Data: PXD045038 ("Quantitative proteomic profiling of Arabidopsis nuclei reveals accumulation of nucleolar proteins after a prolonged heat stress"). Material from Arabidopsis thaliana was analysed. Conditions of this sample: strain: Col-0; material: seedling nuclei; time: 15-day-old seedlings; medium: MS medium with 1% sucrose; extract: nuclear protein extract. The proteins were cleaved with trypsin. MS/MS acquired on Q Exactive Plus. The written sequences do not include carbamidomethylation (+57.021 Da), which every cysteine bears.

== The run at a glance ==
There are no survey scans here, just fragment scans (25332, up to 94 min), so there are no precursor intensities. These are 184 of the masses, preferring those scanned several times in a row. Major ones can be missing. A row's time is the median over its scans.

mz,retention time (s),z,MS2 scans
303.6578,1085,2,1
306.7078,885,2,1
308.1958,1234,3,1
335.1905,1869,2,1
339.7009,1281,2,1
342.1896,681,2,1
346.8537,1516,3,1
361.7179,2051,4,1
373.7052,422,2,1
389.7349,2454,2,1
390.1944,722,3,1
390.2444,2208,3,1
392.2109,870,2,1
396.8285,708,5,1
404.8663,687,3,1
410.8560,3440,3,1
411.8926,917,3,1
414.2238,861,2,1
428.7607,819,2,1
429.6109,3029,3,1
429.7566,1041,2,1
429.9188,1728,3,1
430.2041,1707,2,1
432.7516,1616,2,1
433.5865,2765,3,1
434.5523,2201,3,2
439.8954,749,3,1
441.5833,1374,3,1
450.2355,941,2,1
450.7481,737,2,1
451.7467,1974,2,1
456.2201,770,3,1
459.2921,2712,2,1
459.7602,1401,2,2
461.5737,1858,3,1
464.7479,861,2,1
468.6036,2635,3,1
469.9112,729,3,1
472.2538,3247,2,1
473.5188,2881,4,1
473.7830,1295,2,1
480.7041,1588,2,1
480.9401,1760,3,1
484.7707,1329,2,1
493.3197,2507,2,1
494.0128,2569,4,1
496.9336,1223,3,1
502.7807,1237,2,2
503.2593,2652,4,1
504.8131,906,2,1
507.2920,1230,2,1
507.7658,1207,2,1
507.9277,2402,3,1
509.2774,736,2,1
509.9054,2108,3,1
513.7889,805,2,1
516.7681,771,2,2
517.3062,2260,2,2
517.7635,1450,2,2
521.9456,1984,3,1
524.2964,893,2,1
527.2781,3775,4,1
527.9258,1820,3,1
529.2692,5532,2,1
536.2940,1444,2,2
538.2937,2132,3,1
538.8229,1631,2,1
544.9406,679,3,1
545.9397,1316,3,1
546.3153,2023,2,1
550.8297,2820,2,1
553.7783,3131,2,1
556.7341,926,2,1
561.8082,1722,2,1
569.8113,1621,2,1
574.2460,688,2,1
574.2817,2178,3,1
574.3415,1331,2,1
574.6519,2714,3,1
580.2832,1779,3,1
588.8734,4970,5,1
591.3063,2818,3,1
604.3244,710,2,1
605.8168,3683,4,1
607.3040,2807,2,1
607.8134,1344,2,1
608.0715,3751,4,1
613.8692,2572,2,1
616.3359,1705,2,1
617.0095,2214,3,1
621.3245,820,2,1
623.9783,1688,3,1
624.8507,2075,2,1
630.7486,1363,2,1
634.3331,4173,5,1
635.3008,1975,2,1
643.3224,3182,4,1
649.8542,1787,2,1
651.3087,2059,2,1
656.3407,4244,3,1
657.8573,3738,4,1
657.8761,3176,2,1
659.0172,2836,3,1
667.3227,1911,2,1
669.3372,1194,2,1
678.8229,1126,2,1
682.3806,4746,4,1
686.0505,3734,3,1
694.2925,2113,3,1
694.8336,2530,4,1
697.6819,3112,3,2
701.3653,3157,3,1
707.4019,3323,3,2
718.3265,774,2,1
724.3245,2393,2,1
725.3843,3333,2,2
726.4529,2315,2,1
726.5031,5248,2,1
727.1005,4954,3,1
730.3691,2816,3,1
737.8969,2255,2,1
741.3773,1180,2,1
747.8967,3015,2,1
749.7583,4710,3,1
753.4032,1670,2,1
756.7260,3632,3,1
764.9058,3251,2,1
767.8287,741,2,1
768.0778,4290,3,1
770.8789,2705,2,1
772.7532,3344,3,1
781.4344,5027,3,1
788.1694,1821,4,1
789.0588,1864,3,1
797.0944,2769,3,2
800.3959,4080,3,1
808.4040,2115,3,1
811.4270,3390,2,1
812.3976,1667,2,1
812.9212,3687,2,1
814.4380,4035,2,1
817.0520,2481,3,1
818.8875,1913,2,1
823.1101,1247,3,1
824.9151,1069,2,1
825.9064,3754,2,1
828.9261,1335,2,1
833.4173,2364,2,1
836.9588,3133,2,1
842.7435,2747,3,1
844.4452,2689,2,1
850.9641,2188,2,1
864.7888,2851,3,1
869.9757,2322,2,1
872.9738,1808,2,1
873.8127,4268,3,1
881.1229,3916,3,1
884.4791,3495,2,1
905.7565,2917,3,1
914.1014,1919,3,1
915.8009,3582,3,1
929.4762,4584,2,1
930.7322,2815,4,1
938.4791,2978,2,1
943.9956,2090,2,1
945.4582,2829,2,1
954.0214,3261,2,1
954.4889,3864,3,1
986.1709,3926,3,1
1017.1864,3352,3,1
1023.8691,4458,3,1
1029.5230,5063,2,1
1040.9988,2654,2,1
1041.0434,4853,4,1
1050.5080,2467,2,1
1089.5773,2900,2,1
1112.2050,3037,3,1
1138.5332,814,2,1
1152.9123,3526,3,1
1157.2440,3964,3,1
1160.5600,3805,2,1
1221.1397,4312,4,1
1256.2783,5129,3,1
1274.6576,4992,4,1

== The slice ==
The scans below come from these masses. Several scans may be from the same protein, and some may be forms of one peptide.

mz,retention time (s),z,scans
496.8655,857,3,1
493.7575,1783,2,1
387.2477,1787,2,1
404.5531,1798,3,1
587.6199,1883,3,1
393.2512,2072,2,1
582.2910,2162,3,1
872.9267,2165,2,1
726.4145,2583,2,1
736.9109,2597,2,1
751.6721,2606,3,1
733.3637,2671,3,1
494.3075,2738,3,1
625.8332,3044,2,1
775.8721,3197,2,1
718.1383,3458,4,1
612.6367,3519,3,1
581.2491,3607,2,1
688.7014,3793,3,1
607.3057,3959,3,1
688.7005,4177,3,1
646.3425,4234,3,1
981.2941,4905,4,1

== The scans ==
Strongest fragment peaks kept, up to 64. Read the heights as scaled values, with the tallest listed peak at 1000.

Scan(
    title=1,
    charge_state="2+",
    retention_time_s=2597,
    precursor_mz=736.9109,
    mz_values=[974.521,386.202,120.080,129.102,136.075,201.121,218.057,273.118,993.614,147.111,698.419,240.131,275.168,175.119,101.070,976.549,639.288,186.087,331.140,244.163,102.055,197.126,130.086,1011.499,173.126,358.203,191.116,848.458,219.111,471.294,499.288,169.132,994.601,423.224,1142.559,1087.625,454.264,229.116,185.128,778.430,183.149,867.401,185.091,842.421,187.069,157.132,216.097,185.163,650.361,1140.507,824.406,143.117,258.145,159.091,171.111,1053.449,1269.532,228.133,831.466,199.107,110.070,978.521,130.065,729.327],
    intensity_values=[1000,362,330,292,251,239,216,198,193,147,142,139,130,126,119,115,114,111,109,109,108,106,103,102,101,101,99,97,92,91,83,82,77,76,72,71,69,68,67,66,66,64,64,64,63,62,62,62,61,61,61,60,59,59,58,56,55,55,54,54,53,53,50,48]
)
Peptide call: LSGQIPVQFSALGR 99%
Peak labels: 386.202 is b4; 120.080 is imm. F; 201.121 is b2; 273.118 is int(SGQ); 240.131 is b3-H2O; 175.119 is y1; 101.070 is imm. Q; 173.126 is a2; 471.294 is a5; 499.288 is b5; 1087.625 is y10; 650.361 is y6; 258.145 is b3

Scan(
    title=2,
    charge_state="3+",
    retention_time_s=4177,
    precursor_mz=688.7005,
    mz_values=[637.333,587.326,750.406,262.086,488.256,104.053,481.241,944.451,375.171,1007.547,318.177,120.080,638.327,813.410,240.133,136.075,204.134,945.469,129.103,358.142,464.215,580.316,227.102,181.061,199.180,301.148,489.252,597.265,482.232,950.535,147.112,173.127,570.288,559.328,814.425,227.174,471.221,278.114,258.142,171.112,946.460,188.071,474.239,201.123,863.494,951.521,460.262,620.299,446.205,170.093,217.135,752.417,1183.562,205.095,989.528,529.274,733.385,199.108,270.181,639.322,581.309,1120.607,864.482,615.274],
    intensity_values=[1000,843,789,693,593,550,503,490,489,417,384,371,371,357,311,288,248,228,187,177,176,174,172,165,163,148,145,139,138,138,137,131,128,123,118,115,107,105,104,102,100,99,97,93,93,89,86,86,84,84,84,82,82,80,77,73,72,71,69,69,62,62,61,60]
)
Peptide call: NM[+15.9949]IIVPEMIGSIIGVYNGK 99%
Peak labels: 637.333 is y6; 587.326 is b5; 750.406 is y7; 262.086 is b2; 488.256 is b4; 104.053 is imm. M; 481.241 is y4; 944.451 is b8; 375.171 is b3; 1007.547 is y10; 318.177 is y3; 813.410 is b7; 136.075 is imm. Y; 204.134 is y2; 129.103 is y1-H2O; 358.142 is b3-NH3; 464.215 is y4-NH3; 580.316 is y5; 227.102 is int(PE); 199.180 is int(II-CO); 301.148 is y3-NH3; 950.535 is y9; 147.112 is y1; 173.127 is int(SI-CO); 570.288 is b5-NH3; 559.328 is a5; 227.174 is int(II); 471.221 is b4-NH3; 278.114 is int(YN); 171.112 is int(IG); 201.123 is int(SI); 863.494 is y8; 460.262 is a4; 620.299 is y6-NH3; 1183.562 is b11-H2O; 989.528 is y10-H2O; 733.385 is y7-NH3; 199.108 is int(PE-CO); 270.181 is int(IGV)

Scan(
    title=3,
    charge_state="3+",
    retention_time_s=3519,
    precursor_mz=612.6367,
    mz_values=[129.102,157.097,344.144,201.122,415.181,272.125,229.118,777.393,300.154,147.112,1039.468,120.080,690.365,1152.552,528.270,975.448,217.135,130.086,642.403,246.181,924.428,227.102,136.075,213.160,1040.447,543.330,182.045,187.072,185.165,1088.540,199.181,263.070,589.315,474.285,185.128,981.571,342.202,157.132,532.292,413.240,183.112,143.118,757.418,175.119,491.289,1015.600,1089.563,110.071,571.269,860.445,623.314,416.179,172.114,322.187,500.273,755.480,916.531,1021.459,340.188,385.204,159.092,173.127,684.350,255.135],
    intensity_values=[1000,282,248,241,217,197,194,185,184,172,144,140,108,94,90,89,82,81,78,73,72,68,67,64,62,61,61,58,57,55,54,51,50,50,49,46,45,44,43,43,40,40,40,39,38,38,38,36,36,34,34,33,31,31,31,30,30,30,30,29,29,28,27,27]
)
Peptide call: GVDLDALLDM[+15.9949]STDDLVK 99%
Peak labels: 129.102 is a2; 157.097 is b2; 344.144 is int(DLD); 201.122 is int(DL-CO); 415.181 is int(DLDA); 272.125 is b3; 229.118 is int(DL); 777.393 is y7; 300.154 is int(LDA); 147.112 is y1; 1039.468 is y9; 690.365 is y6; 1152.552 is y10; 130.086 is y1-NH3; 246.181 is y2; 924.428 is y8; 213.160 is int(LV); 185.165 is int(LV-CO); 1088.540 is y10-CH4SO; 263.070 is int(DM[+15.9949]); 589.315 is y5; 474.285 is y4; 185.128 is int(AL); 342.202 is int(LLD); 157.132 is int(AL-CO); 413.240 is int(LDAL); 571.269 is b6; 1021.459 is y9-H2O; 385.204 is b4; 684.350 is b7

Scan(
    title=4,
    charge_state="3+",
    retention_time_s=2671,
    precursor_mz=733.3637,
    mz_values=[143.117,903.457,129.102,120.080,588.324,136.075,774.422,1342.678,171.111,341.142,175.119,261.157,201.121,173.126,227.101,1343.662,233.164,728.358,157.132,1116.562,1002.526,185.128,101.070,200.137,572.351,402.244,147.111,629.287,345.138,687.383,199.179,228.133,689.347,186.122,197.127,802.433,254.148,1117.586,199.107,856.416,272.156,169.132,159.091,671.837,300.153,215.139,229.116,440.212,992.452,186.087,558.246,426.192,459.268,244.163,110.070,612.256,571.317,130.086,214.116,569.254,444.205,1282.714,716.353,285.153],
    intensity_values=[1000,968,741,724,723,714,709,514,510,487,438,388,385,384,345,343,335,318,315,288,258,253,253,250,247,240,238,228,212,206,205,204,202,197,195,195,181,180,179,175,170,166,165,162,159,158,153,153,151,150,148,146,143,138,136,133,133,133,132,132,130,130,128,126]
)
Peptide call: AVDSAANVQPENVESVWNLR 99%
Peak labels: 143.117 is a2; 903.457 is y7; 588.324 is y4; 774.422 is y6; 1342.678 is y11; 171.111 is b2; 341.142 is int(PEN); 175.119 is y1; 728.358 is b8; 1116.562 is y9; 1002.526 is y8; 101.070 is imm. Q; 402.244 is y3; 629.287 is b7; 345.138 is int(DSAA); 687.383 is y5; 856.416 is b9; 159.091 is imm. W; 671.837 is y11(2+); 440.212 is int(PENV); 426.192 is b5-H2O; 612.256 is b7-NH3; 569.254 is int(PENVE); 444.205 is b5; 285.153 is int(ANV)

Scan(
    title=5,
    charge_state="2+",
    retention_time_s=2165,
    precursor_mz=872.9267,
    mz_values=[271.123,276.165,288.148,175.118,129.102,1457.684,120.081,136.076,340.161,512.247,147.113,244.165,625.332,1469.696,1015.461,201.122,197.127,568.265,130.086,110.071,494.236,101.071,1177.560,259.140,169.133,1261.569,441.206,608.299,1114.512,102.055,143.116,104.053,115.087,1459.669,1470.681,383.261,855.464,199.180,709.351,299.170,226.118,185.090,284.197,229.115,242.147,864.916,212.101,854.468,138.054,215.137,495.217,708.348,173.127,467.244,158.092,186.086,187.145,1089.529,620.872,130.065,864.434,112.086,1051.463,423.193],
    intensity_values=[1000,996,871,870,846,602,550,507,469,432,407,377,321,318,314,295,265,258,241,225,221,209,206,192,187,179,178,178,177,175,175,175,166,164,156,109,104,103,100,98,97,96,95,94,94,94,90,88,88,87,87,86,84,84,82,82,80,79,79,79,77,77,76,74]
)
Peptide call: MRPVFVGNFEYETR 99%
Peak labels: 271.123 is b2-NH3; 276.165 is y2; 288.148 is b2; 175.118 is y1; 1457.684 is y12; 120.081 is imm. F; 136.076 is imm. Y; 1469.696 is b12; 1015.461 is y8; 197.127 is int(PV); 568.265 is y4; 1177.560 is b10; 259.140 is y2-NH3; 169.133 is int(PV-CO); 1261.569 is y10; 1114.512 is y9; 102.055 is imm. E; 104.053 is imm. M; 467.244 is b4-NH3; 158.092 is y1-NH3; 112.086 is imm. R-NH3

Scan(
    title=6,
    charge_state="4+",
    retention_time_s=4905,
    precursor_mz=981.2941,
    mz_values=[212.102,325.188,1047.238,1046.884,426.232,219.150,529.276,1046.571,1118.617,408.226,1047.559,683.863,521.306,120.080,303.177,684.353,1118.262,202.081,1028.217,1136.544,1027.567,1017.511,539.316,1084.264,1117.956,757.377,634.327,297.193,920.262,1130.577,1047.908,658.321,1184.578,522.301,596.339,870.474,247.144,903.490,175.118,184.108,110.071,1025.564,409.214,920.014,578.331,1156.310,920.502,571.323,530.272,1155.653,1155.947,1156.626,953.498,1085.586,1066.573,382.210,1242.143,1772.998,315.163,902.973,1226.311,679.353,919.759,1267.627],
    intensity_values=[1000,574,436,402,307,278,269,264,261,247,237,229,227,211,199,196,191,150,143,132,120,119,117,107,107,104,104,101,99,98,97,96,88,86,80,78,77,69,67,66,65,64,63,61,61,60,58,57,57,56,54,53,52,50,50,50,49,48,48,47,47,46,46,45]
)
Peptide call: FVPNITIGPLVVDALRPVTDLPLDVHLM[+15.9949]IVEPEQR 99%
Peak labels: 325.188 is int(PNI); 426.232 is int(PNIT); 219.150 is a2; 529.276 is y4; 1046.571 is y28(3+); 683.863 is y11(2+); 120.080 is imm. F; 303.177 is y2; 1027.567 is y27(3+); 1017.511 is y8; 539.316 is int(PNITI); 1084.264 is y29(3+); 1117.956 is y30(3+); 757.377 is y6; 634.327 is y10(2+); 920.262 is y33(4+) 2nd isotope; 1130.577 is y9; 658.321 is y5; 596.339 is int(PNITIG); 870.474 is y7; 247.144 is b2; 175.118 is y1; 110.071 is imm. H; 920.014 is y33(4+) isotope; 571.323 is b5; 1155.653 is y31(3+); 902.973 is y15(2+); 919.759 is y33(4+); 1267.627 is y10

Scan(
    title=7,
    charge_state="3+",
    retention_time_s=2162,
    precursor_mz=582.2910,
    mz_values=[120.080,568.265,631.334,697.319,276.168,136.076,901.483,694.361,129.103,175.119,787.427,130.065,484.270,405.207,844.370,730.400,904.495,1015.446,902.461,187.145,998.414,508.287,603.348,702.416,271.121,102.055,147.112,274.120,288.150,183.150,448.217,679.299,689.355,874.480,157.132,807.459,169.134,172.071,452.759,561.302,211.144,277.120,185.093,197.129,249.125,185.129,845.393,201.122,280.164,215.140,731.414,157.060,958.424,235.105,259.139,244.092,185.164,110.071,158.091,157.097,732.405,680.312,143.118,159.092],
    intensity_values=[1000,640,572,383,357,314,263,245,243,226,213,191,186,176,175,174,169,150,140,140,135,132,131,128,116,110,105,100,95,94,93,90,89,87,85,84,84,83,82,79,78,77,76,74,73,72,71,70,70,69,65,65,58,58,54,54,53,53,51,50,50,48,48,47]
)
Same neutral mass as scan 5, at another charge and at about the same time. Shared peaks include that scan's b2, y1, y2, y4 and y8.
Peptide call: MRPVFVGNFEYETR 99%
Peak labels: 120.080 is imm. F; 568.265 is y4; 631.334 is b5; 697.319 is y5; 276.168 is y2; 136.076 is imm. Y; 901.483 is b8; 129.103 is int(VG-CO); 175.119 is y1; 787.427 is b7; 484.270 is b4; 405.207 is y3; 844.370 is y6; 730.400 is b6; 1015.446 is y8; 998.414 is y8-NH3; 271.121 is b2-NH3; 102.055 is imm. E; 288.150 is b2; 679.299 is y5-H2O; 169.134 is int(PV-CO); 172.071 is int(GN); 277.120 is int(FE); 197.129 is int(PV); 249.125 is int(FE-CO); 958.424 is y7; 259.139 is y2-NH3; 158.091 is y1-NH3; 157.097 is int(VG)

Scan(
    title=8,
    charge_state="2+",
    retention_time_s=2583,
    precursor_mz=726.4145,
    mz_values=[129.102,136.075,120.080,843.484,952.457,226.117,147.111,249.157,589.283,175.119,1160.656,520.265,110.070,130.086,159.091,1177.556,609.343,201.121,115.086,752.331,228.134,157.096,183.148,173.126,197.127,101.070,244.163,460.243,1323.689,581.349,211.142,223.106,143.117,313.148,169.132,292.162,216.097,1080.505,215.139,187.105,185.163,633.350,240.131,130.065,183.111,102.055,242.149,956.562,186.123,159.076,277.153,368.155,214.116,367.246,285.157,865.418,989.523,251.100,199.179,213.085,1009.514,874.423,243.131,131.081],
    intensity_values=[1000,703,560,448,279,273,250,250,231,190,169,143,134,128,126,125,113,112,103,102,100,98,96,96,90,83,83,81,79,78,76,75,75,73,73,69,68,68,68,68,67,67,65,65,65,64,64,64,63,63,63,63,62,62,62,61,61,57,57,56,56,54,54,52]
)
Peptide call: KYGFLPLIGGGTTK 90%
Peak labels: 129.102 is y1-H2O; 136.075 is imm. Y; 120.080 is imm. F; 843.484 is y9; 147.111 is y1; 1160.656 is y12; 520.265 is y6; 130.086 is y1-NH3; 228.134 is int(IGG); 292.162 is b2; 216.097 is int(GGT); 633.350 is y7; 956.562 is y10; 368.155 is int(YGF)

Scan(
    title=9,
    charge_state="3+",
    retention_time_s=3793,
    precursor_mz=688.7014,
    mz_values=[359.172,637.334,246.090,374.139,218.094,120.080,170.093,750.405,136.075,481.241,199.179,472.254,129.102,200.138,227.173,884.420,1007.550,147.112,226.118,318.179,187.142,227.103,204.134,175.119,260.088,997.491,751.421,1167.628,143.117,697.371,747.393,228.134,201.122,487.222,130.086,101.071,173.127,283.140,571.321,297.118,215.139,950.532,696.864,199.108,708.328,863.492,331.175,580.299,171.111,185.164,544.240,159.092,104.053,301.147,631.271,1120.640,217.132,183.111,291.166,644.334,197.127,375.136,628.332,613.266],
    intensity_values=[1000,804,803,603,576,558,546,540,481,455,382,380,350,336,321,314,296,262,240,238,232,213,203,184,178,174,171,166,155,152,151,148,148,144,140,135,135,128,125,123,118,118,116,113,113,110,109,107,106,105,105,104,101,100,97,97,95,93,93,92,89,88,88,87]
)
The same precursor as scan 2, but 6 min earlier. A modification may sit on another residue here, which would move the fragments between the two sites. Shared peaks include that scan's y2, y3, y4, y6, y7, y8, y9 and y10.
Peptide call: NMIIVPEM[+15.9949]IGSIIGVYNGK 99%
Peak labels: 359.172 is b3; 637.334 is y6; 246.090 is b2; 374.139 is int(PEM[+15.9949]); 218.094 is a2; 750.405 is y7; 136.075 is imm. Y; 481.241 is y4; 199.179 is int(II-CO); 472.254 is b4; 129.102 is y1-H2O; 227.173 is int(II); 1007.550 is y10; 147.112 is y1; 318.179 is y3; 227.103 is int(PE); 204.134 is y2; 143.117 is int(IG-CO); 747.393 is y14(2+); 201.122 is int(SI); 487.222 is int(PEM[+15.9949]I); 130.086 is y1-NH3; 173.127 is int(SI-CO); 571.321 is b5; 950.532 is y9; 199.108 is int(PE-CO); 863.492 is y8; 331.175 is a3; 580.299 is y5; 171.111 is int(IG); 544.240 is int(PEM[+15.9949]IG); 104.053 is imm. M; 301.147 is y3-NH3; 631.271 is int(PEM[+15.9949]IGS); 1120.640 is y11; 183.111 is int(SI-H2O); 197.127 is int(VP)

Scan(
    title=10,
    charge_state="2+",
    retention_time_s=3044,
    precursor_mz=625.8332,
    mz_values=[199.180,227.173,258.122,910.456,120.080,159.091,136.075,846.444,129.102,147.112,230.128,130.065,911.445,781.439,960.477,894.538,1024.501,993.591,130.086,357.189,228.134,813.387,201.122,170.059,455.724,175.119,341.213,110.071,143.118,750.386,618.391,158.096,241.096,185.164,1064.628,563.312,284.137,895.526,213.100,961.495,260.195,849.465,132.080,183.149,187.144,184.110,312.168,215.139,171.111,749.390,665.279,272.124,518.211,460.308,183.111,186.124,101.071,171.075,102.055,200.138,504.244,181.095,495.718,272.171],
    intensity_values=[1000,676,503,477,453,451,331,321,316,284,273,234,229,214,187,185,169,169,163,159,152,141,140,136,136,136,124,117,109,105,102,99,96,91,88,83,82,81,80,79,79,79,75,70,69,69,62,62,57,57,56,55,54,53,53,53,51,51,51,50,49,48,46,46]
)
Peptide call: ILNPWSM[+15.9949]FVK 90%
Peak labels: 199.180 is a2; 227.173 is b2; 120.080 is imm. F; 159.091 is imm. W; 846.444 is y7-CH4SO; 129.102 is y1-H2O; 147.112 is y1; 130.086 is y1-NH3; 813.387 is y6; 455.724 is y7(2+); 341.213 is b3; 563.312 is y5-CH4SO; 749.390 is y6-CH4SO

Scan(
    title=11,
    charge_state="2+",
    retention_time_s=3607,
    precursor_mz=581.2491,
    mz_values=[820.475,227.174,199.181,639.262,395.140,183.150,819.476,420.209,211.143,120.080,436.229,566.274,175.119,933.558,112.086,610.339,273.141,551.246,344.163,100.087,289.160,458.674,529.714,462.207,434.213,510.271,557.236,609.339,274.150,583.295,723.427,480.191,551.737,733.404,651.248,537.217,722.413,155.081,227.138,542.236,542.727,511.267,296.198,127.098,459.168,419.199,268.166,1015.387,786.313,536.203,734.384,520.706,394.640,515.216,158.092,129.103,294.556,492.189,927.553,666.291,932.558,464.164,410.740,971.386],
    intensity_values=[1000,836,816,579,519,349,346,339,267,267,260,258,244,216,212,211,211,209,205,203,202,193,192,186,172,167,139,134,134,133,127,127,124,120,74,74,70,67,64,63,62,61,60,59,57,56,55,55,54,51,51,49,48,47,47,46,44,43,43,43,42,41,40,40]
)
Peptide call: unknown

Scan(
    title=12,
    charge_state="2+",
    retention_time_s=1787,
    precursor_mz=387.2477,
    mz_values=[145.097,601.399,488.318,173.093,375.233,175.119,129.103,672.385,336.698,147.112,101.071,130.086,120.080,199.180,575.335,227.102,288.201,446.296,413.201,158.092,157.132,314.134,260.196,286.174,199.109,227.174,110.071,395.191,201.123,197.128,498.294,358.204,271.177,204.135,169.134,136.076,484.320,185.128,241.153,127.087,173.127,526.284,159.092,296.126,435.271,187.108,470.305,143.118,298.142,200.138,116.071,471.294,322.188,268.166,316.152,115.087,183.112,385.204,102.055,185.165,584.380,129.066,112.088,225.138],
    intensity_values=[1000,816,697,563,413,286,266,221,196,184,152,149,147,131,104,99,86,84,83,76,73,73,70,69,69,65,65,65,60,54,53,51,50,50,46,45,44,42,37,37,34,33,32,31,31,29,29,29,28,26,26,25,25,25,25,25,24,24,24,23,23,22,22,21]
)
Peptide call: TALLSLR 85%
Peak labels: 145.097 is a2; 601.399 is y5; 488.318 is y4; 173.093 is b2; 375.233 is y3; 175.119 is y1; 199.180 is int(LL-CO); 288.201 is y2; 158.092 is y1-NH3; 157.132 is int(AL-CO); 286.174 is b3; 227.174 is int(LL); 201.123 is int(LS); 358.204 is y3-NH3; 271.177 is y2-NH3; 185.128 is int(AL); 173.127 is int(LS-CO); 470.305 is y4-H2O; 471.294 is y4-NH3; 268.166 is b3-H2O; 183.112 is int(LS-H2O); 584.380 is y5-NH3; 112.088 is imm. R-NH3

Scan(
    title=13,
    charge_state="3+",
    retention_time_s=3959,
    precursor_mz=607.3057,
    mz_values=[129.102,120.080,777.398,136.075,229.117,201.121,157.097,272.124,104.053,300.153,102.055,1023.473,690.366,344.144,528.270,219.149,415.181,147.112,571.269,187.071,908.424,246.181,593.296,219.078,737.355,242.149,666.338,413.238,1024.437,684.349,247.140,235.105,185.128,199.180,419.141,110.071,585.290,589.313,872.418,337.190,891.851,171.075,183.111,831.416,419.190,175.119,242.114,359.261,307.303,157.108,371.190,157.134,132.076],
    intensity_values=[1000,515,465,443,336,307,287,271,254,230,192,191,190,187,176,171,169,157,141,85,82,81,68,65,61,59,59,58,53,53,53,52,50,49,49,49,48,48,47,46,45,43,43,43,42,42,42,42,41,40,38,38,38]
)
Against scan 3, the neutral mass is about 15.99 Da lighter. Recurring here: that scan's b3, b6, b7, y1, y2, y5, y6 and y7. Moved by the same mass: scan 3's y8 to 908.424, y9 to 1023.473.
Peptide call: GVDLDALLDMSTDDLVK 99%
Peak labels: 129.102 is a2; 777.398 is y7; 229.117 is int(DL); 201.121 is int(DL-CO); 157.097 is b2; 272.124 is b3; 104.053 is imm. M; 300.153 is int(LDA); 1023.473 is y9; 690.366 is y6; 344.144 is int(DLD); 415.181 is int(DLDA); 147.112 is y1; 571.269 is b6; 187.071 is int(DA); 908.424 is y8; 246.181 is y2; 219.078 is int(MS); 666.338 is b7-H2O; 413.238 is int(LDAL); 684.349 is b7; 185.128 is int(AL); 419.141 is int(STDD); 589.313 is y5; 359.261 is y3; 157.134 is int(AL-CO)

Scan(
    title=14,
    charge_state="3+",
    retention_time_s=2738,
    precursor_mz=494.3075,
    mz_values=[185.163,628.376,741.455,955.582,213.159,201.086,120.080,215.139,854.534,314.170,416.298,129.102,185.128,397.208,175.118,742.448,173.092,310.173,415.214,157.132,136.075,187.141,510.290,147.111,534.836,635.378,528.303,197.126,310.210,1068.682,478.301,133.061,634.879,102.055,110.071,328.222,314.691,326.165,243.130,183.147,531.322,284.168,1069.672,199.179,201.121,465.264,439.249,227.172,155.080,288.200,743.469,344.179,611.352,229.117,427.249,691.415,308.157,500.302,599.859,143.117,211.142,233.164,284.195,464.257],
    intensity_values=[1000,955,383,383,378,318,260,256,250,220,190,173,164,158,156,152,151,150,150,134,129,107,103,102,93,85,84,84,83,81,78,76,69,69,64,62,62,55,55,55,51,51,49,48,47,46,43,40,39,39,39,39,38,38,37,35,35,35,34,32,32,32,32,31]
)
Peptide call: VLAEITLLPDKIR 99%
Peak labels: 185.163 is a2; 628.376 is y5; 741.455 is y6; 955.582 is y8; 213.159 is b2; 201.086 is int(AE); 215.139 is int(IT); 854.534 is y7; 314.170 is int(LAE); 416.298 is y3; 185.128 is int(LA); 175.118 is y1; 173.092 is int(AE-CO); 415.214 is int(AEIT); 157.132 is int(LA-CO); 187.141 is int(IT-CO); 534.836 is y9(2+); 635.378 is y11(2+) isotope; 197.126 is int(IT-H2O); 310.210 is int(ITL-H2O); 1068.682 is y9; 478.301 is y8(2+); 634.879 is y11(2+); 102.055 is imm. E; 328.222 is int(ITL); 314.691 is y5(2+); 183.147 is int(LP-CO); 531.322 is y4; 199.179 is int(LL-CO); 439.249 is int(LLPD); 227.172 is int(LL); 288.200 is y2; 344.179 is int(EIT); 611.352 is y5-NH3; 427.249 is int(LAEI); 691.415 is y12(2+); 211.142 is int(LP); 284.195 is b3

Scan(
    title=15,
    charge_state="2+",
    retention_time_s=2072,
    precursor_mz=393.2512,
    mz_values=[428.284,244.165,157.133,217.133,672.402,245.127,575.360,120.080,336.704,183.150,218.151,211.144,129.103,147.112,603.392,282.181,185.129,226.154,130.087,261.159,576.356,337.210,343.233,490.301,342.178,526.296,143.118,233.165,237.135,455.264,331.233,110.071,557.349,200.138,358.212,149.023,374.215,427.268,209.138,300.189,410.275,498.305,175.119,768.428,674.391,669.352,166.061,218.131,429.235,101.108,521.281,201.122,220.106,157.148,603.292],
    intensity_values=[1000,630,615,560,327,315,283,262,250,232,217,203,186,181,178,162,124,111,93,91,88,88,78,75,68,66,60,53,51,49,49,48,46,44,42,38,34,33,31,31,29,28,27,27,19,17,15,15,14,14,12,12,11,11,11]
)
Peptide call: LPFPIAK 95%
Peak labels: 428.284 is y4; 157.133 is int(IA-CO); 217.133 is int(PF-CO); 672.402 is y6; 245.127 is int(PF); 575.360 is y5; 120.080 is imm. F; 336.704 is y6(2+); 183.150 is a2; 218.151 is y2; 211.144 is b2; 129.103 is y1-H2O; 147.112 is y1; 282.181 is int(PIA); 185.129 is int(IA); 130.087 is y1-NH3; 342.178 is int(PFP); 526.296 is int(PFPIA); 455.264 is b4; 331.233 is y3; 200.138 is y2-H2O; 358.212 is b3; 427.268 is a4; 410.275 is y4-H2O; 101.108 is imm. K; 201.122 is y2-NH3

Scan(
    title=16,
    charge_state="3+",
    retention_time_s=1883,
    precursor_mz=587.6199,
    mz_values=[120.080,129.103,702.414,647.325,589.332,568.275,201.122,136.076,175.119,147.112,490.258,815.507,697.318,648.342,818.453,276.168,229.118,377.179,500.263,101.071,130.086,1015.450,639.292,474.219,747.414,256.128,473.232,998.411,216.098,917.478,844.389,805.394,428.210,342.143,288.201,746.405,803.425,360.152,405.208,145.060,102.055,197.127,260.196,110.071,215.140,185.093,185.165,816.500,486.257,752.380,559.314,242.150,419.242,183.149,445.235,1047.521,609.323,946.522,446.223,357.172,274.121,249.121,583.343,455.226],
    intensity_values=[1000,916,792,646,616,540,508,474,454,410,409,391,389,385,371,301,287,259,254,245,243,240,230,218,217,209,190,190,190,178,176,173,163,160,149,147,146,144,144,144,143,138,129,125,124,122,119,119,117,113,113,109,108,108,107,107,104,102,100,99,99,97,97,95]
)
Relative to scan 7, this peptide measures about 15.99 Da heavier. The peaks in common include that scan's y1, y2, y3, y4, y5, y6 and y8. Moved by the same mass: that scan's b4 to 500.263, b5 to 647.325, b6 to 746.405, b7 to 803.425, b8 to 917.478.
Peptide call: M[+15.9949]RPVFVGNFEYETR 99%
Peak labels: 120.080 is imm. F; 647.325 is b5; 568.275 is y4; 136.076 is imm. Y; 175.119 is y1; 697.318 is y5; 276.168 is y2; 500.263 is b4; 1015.450 is y8; 998.411 is y8-NH3; 917.478 is b8; 844.389 is y6; 746.405 is b6; 803.425 is b7; 405.208 is y3; 102.055 is imm. E; 1047.521 is b9-NH3

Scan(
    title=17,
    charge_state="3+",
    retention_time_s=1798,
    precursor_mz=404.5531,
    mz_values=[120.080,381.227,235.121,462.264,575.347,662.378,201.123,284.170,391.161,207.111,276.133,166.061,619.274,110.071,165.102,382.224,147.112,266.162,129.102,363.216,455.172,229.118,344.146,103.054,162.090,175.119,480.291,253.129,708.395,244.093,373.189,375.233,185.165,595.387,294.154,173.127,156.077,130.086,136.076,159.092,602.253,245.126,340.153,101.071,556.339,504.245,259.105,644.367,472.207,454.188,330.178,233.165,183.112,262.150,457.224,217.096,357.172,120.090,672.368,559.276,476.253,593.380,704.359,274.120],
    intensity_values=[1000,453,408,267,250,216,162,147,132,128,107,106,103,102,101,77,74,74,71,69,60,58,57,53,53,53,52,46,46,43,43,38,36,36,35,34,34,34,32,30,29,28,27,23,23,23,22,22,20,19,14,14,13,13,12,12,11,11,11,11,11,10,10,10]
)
Peptide call: FQDLDLVPHK 99%
Peak labels: 120.080 is imm. F; 381.227 is y3; 235.121 is int(PH); 201.123 is int(DL-CO); 284.170 is y2; 391.161 is b3; 276.133 is b2; 619.274 is b5; 110.071 is imm. H; 147.112 is y1; 266.162 is y2-H2O; 129.102 is y1-H2O; 363.216 is y3-H2O; 229.118 is int(DL); 344.146 is int(DLD); 480.291 is y4; 708.395 is y6; 244.093 is int(QD); 130.086 is y1-NH3; 602.253 is b5-NH3; 101.071 is imm. Q; 504.245 is b4; 259.105 is b2-NH3; 593.380 is y5

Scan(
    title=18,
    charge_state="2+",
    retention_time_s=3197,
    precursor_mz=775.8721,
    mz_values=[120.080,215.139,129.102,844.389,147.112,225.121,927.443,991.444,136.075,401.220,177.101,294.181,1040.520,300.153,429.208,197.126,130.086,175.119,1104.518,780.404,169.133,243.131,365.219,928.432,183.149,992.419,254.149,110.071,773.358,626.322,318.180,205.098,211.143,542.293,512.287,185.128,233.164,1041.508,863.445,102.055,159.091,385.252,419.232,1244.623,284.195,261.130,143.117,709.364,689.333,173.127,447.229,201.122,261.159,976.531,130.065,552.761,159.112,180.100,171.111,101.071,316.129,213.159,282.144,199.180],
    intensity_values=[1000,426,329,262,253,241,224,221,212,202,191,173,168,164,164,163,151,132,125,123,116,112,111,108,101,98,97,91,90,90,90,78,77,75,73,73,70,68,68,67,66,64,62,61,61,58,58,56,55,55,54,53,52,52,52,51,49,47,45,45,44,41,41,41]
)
Peptide call: ELGFLM[+15.9949]AM[+15.9949]NFAFK 99%
Peak labels: 120.080 is imm. F; 215.139 is a2; 129.102 is y1-H2O; 844.389 is y7; 147.112 is y1; 225.121 is b2-H2O; 991.444 is y8; 177.101 is int(GF-CO); 294.181 is y2; 1040.520 is y9-CH4SO; 300.153 is b3; 429.208 is b4-H2O; 130.086 is y1-NH3; 1104.518 is y9; 780.404 is y7-CH4SO; 243.131 is b2; 365.219 is y3; 773.358 is y6; 626.322 is y5; 318.180 is int(LGF); 205.098 is int(GF); 542.293 is b5-H2O; 512.287 is y4; 233.164 is int(FL-CO); 102.055 is a1; 143.117 is int(LG-CO); 709.364 is y6-CH4SO; 689.333 is b6-H2O; 447.229 is b4; 261.159 is int(FL); 552.761 is y9(2+); 171.111 is int(LG); 282.144 is b3-H2O

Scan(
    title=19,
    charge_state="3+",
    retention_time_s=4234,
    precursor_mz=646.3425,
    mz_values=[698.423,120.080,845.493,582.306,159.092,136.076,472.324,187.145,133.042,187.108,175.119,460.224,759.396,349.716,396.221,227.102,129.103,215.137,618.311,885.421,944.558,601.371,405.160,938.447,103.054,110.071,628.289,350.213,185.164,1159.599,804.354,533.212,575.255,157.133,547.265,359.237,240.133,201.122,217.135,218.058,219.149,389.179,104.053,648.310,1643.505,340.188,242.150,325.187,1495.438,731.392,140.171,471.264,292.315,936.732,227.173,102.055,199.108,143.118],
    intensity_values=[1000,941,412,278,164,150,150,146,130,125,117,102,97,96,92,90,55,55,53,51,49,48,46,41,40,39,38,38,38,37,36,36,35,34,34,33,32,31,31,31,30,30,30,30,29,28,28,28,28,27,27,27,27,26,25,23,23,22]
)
Peptide call: unassigned

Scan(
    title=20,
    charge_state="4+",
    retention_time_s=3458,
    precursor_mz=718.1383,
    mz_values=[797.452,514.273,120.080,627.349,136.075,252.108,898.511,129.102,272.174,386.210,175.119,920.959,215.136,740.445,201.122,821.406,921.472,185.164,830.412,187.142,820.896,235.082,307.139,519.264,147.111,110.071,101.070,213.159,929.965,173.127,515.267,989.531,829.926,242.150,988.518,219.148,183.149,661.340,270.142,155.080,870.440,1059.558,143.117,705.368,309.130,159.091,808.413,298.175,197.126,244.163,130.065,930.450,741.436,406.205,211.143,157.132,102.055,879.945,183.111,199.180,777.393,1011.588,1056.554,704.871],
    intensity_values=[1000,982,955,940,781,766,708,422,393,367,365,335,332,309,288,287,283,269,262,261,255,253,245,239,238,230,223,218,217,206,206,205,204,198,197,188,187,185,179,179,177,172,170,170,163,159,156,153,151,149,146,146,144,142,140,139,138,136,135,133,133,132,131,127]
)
Peptide call: NHGPIPIVDHLQSYSVTLTGLIQNPR 99%
Peak labels: 797.452 is y7; 514.273 is y4; 627.349 is y5; 136.075 is imm. Y; 252.108 is b2; 898.511 is y8; 272.174 is y2; 386.210 is y3; 175.119 is y1; 920.959 is b17-H2O(2+); 215.136 is int(TL); 740.445 is y6; 201.122 is int(VT); 821.406 is b15-NH3(2+); 921.472 is b17-NH3(2+); 185.164 is int(IV-CO); 187.142 is int(TL-CO); 235.082 is b2-NH3; 519.264 is b5; 110.071 is imm. H; 101.070 is imm. Q; 213.159 is int(IV); 929.965 is b17(2+); 173.127 is int(VT-CO); 829.926 is b15(2+); 242.150 is int(LQ); 183.149 is int(PI-CO); 155.080 is int(GP); 870.440 is b16-H2O(2+); 705.368 is b13(2+) isotope; 309.130 is b3; 197.126 is int(TL-H2O); 211.143 is int(PI); 183.111 is int(VT-H2O); 777.393 is b14-H2O(2+); 1011.588 is y9; 1056.554 is b20-H2O(2+); 704.871 is b13(2+)

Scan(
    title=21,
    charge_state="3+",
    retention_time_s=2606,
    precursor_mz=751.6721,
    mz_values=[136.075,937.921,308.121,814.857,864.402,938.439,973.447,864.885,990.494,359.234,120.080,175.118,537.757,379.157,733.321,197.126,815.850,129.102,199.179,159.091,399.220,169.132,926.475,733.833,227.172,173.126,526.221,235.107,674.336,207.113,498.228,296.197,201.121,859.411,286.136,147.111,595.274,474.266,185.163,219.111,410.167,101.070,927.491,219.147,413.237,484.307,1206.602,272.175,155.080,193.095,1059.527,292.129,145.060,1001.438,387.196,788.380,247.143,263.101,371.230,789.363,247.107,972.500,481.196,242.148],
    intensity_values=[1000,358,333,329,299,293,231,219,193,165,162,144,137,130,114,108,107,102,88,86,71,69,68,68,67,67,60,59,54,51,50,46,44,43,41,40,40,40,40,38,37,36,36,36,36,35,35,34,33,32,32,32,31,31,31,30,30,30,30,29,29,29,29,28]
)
Peptide call: SGYAFVYFEDERDAEDAIR 99%
Peak labels: 136.075 is imm. Y; 937.921 is y15(2+); 308.121 is b3; 814.857 is y13(2+); 864.402 is y14(2+); 973.447 is y16(2+); 359.234 is y3; 120.080 is imm. F; 175.118 is y1; 537.757 is y9(2+); 379.157 is b4; 733.321 is y12(2+); 526.221 is b5; 235.107 is int(YA); 674.336 is y6; 207.113 is int(YA-CO); 498.228 is a5; 595.274 is y10(2+); 474.266 is y4; 219.111 is int(AF); 219.147 is int(FV-CO); 292.129 is int(GYA); 145.060 is b2; 247.143 is int(FV); 789.363 is y7

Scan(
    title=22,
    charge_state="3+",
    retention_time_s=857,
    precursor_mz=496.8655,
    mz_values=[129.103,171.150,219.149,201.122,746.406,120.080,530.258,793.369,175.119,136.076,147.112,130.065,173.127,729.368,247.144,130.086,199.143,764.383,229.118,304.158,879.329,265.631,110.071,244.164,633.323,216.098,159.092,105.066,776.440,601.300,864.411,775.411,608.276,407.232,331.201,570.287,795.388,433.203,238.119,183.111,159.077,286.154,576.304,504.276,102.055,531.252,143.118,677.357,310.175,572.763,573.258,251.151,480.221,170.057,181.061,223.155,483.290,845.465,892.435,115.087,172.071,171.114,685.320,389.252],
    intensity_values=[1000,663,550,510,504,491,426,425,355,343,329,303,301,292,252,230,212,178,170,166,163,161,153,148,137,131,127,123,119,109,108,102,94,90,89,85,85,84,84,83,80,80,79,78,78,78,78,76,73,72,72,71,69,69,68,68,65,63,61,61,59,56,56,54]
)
Peptide call: no peptide assigned

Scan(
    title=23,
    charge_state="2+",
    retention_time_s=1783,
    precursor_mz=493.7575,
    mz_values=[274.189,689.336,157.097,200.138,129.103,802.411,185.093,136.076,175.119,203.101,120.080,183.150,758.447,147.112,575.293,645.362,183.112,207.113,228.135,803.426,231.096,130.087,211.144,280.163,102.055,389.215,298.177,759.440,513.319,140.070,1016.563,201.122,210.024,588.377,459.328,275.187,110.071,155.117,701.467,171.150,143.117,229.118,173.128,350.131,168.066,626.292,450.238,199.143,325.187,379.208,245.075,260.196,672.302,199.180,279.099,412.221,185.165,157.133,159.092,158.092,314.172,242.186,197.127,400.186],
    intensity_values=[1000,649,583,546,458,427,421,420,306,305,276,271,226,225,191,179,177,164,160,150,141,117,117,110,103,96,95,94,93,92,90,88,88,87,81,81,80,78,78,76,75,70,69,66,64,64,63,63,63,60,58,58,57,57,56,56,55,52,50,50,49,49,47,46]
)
Peptide call: SPLNWDVR 99%
Peak labels: 274.189 is y2; 689.336 is y5; 157.097 is a2; 802.411 is y6; 185.093 is b2; 175.119 is y1; 575.293 is y4; 280.163 is b3-H2O; 389.215 is y3; 298.177 is b3; 626.292 is int(PLNWD); 450.238 is y7(2+); 325.187 is int(PLN); 672.302 is y5-NH3; 412.221 is b4; 159.092 is imm. W; 158.092 is y1-NH3

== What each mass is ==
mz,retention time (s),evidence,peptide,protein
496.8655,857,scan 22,unknown,-
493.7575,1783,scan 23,SPLNWDVR,RKL1
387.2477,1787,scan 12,TALLSLR,RKL1
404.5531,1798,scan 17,FQDLDLVPHK,At2g20360
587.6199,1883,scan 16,M[+15.9949]RPVFVGNFEYETR,RS31
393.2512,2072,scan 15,LPFPIAK,At2g20360 (or a close relative)
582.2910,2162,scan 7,MRPVFVGNFEYETR,RS31
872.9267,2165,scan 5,MRPVFVGNFEYETR,RS31
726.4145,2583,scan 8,KYGFLPLIGGGTTK,At2g20360
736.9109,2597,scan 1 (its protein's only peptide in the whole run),LSGQIPVQFSALGR,BIR2 (rests on one peptide)
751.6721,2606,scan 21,SGYAFVYFEDERDAEDAIR,RS31 (or a close relative)
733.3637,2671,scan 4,AVDSAANVQPENVESVWNLR,SOX
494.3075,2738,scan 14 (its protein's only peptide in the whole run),VLAEITLLPDKIR,hypothetical protein (A0A7G2ESW9) (rests on one peptide)
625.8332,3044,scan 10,ILNPWSM[+15.9949]FVK,At2g20360
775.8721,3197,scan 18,ELGFLM[+15.9949]AM[+15.9949]NFAFK,DIR20 (or a close relative)
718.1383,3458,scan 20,NHGPIPIVDHLQSYSVTLTGLIQNPR,SOX
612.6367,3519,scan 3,GVDLDALLDM[+15.9949]STDDLVK,RPS15A (or a close relative)
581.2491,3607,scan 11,unknown,-
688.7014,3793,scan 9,NMIIVPEM[+15.9949]IGSIIGVYNGK,RPS15A (or a close relative)
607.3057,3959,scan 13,GVDLDALLDMSTDDLVK,RPS15A (or a close relative)
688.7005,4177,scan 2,NM[+15.9949]IIVPEMIGSIIGVYNGK,RPS15A (or a close relative)
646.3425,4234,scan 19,unknown,-
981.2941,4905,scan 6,FVPNITIGPLVVDALRPVTDLPLDVHLM[+15.9949]IVEPEQR,RPE

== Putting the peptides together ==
- Scans 2, 3, 9 and 13: 2 peptides of Small ribosomal subunit protein uS19u (RPS15A, Q08112). These scans cover residues 26-42 and 89-107 of its 152 residues. Each could also come from a close relative.
- Scans 4 and 20: 2 peptides of Sulfite oxidase (SOX, Q9S850). These scans cover residues 52-77 and 355-374 of its 393 residues.
- Scans 5, 7, 16 and 21: 2 peptides of Serine/arginine-rich splicing factor RS31 (RS31, P92964). These scans cover residues 1-14 and 35-53 of its 264 residues. 1 of the peptides could also come from a close relative.
- Scans 8, 10, 15 and 17: 4 peptides of NADH dehydrogenase [ubiquinone] 1 alpha subcomplex subunit 9, mitochondrial (At2g20360, Q9SK66). These scans cover residues 229-252, 310-316 and 360-369 of its 402 residues. 1 of the peptides could also come from a close relative.
- Scans 12 and 23: 2 peptides of Probable inactive receptor kinase At1g48480 (RKL1, Q9LP77). These scans cover residues 38-44 and 464-471 of its 655 residues.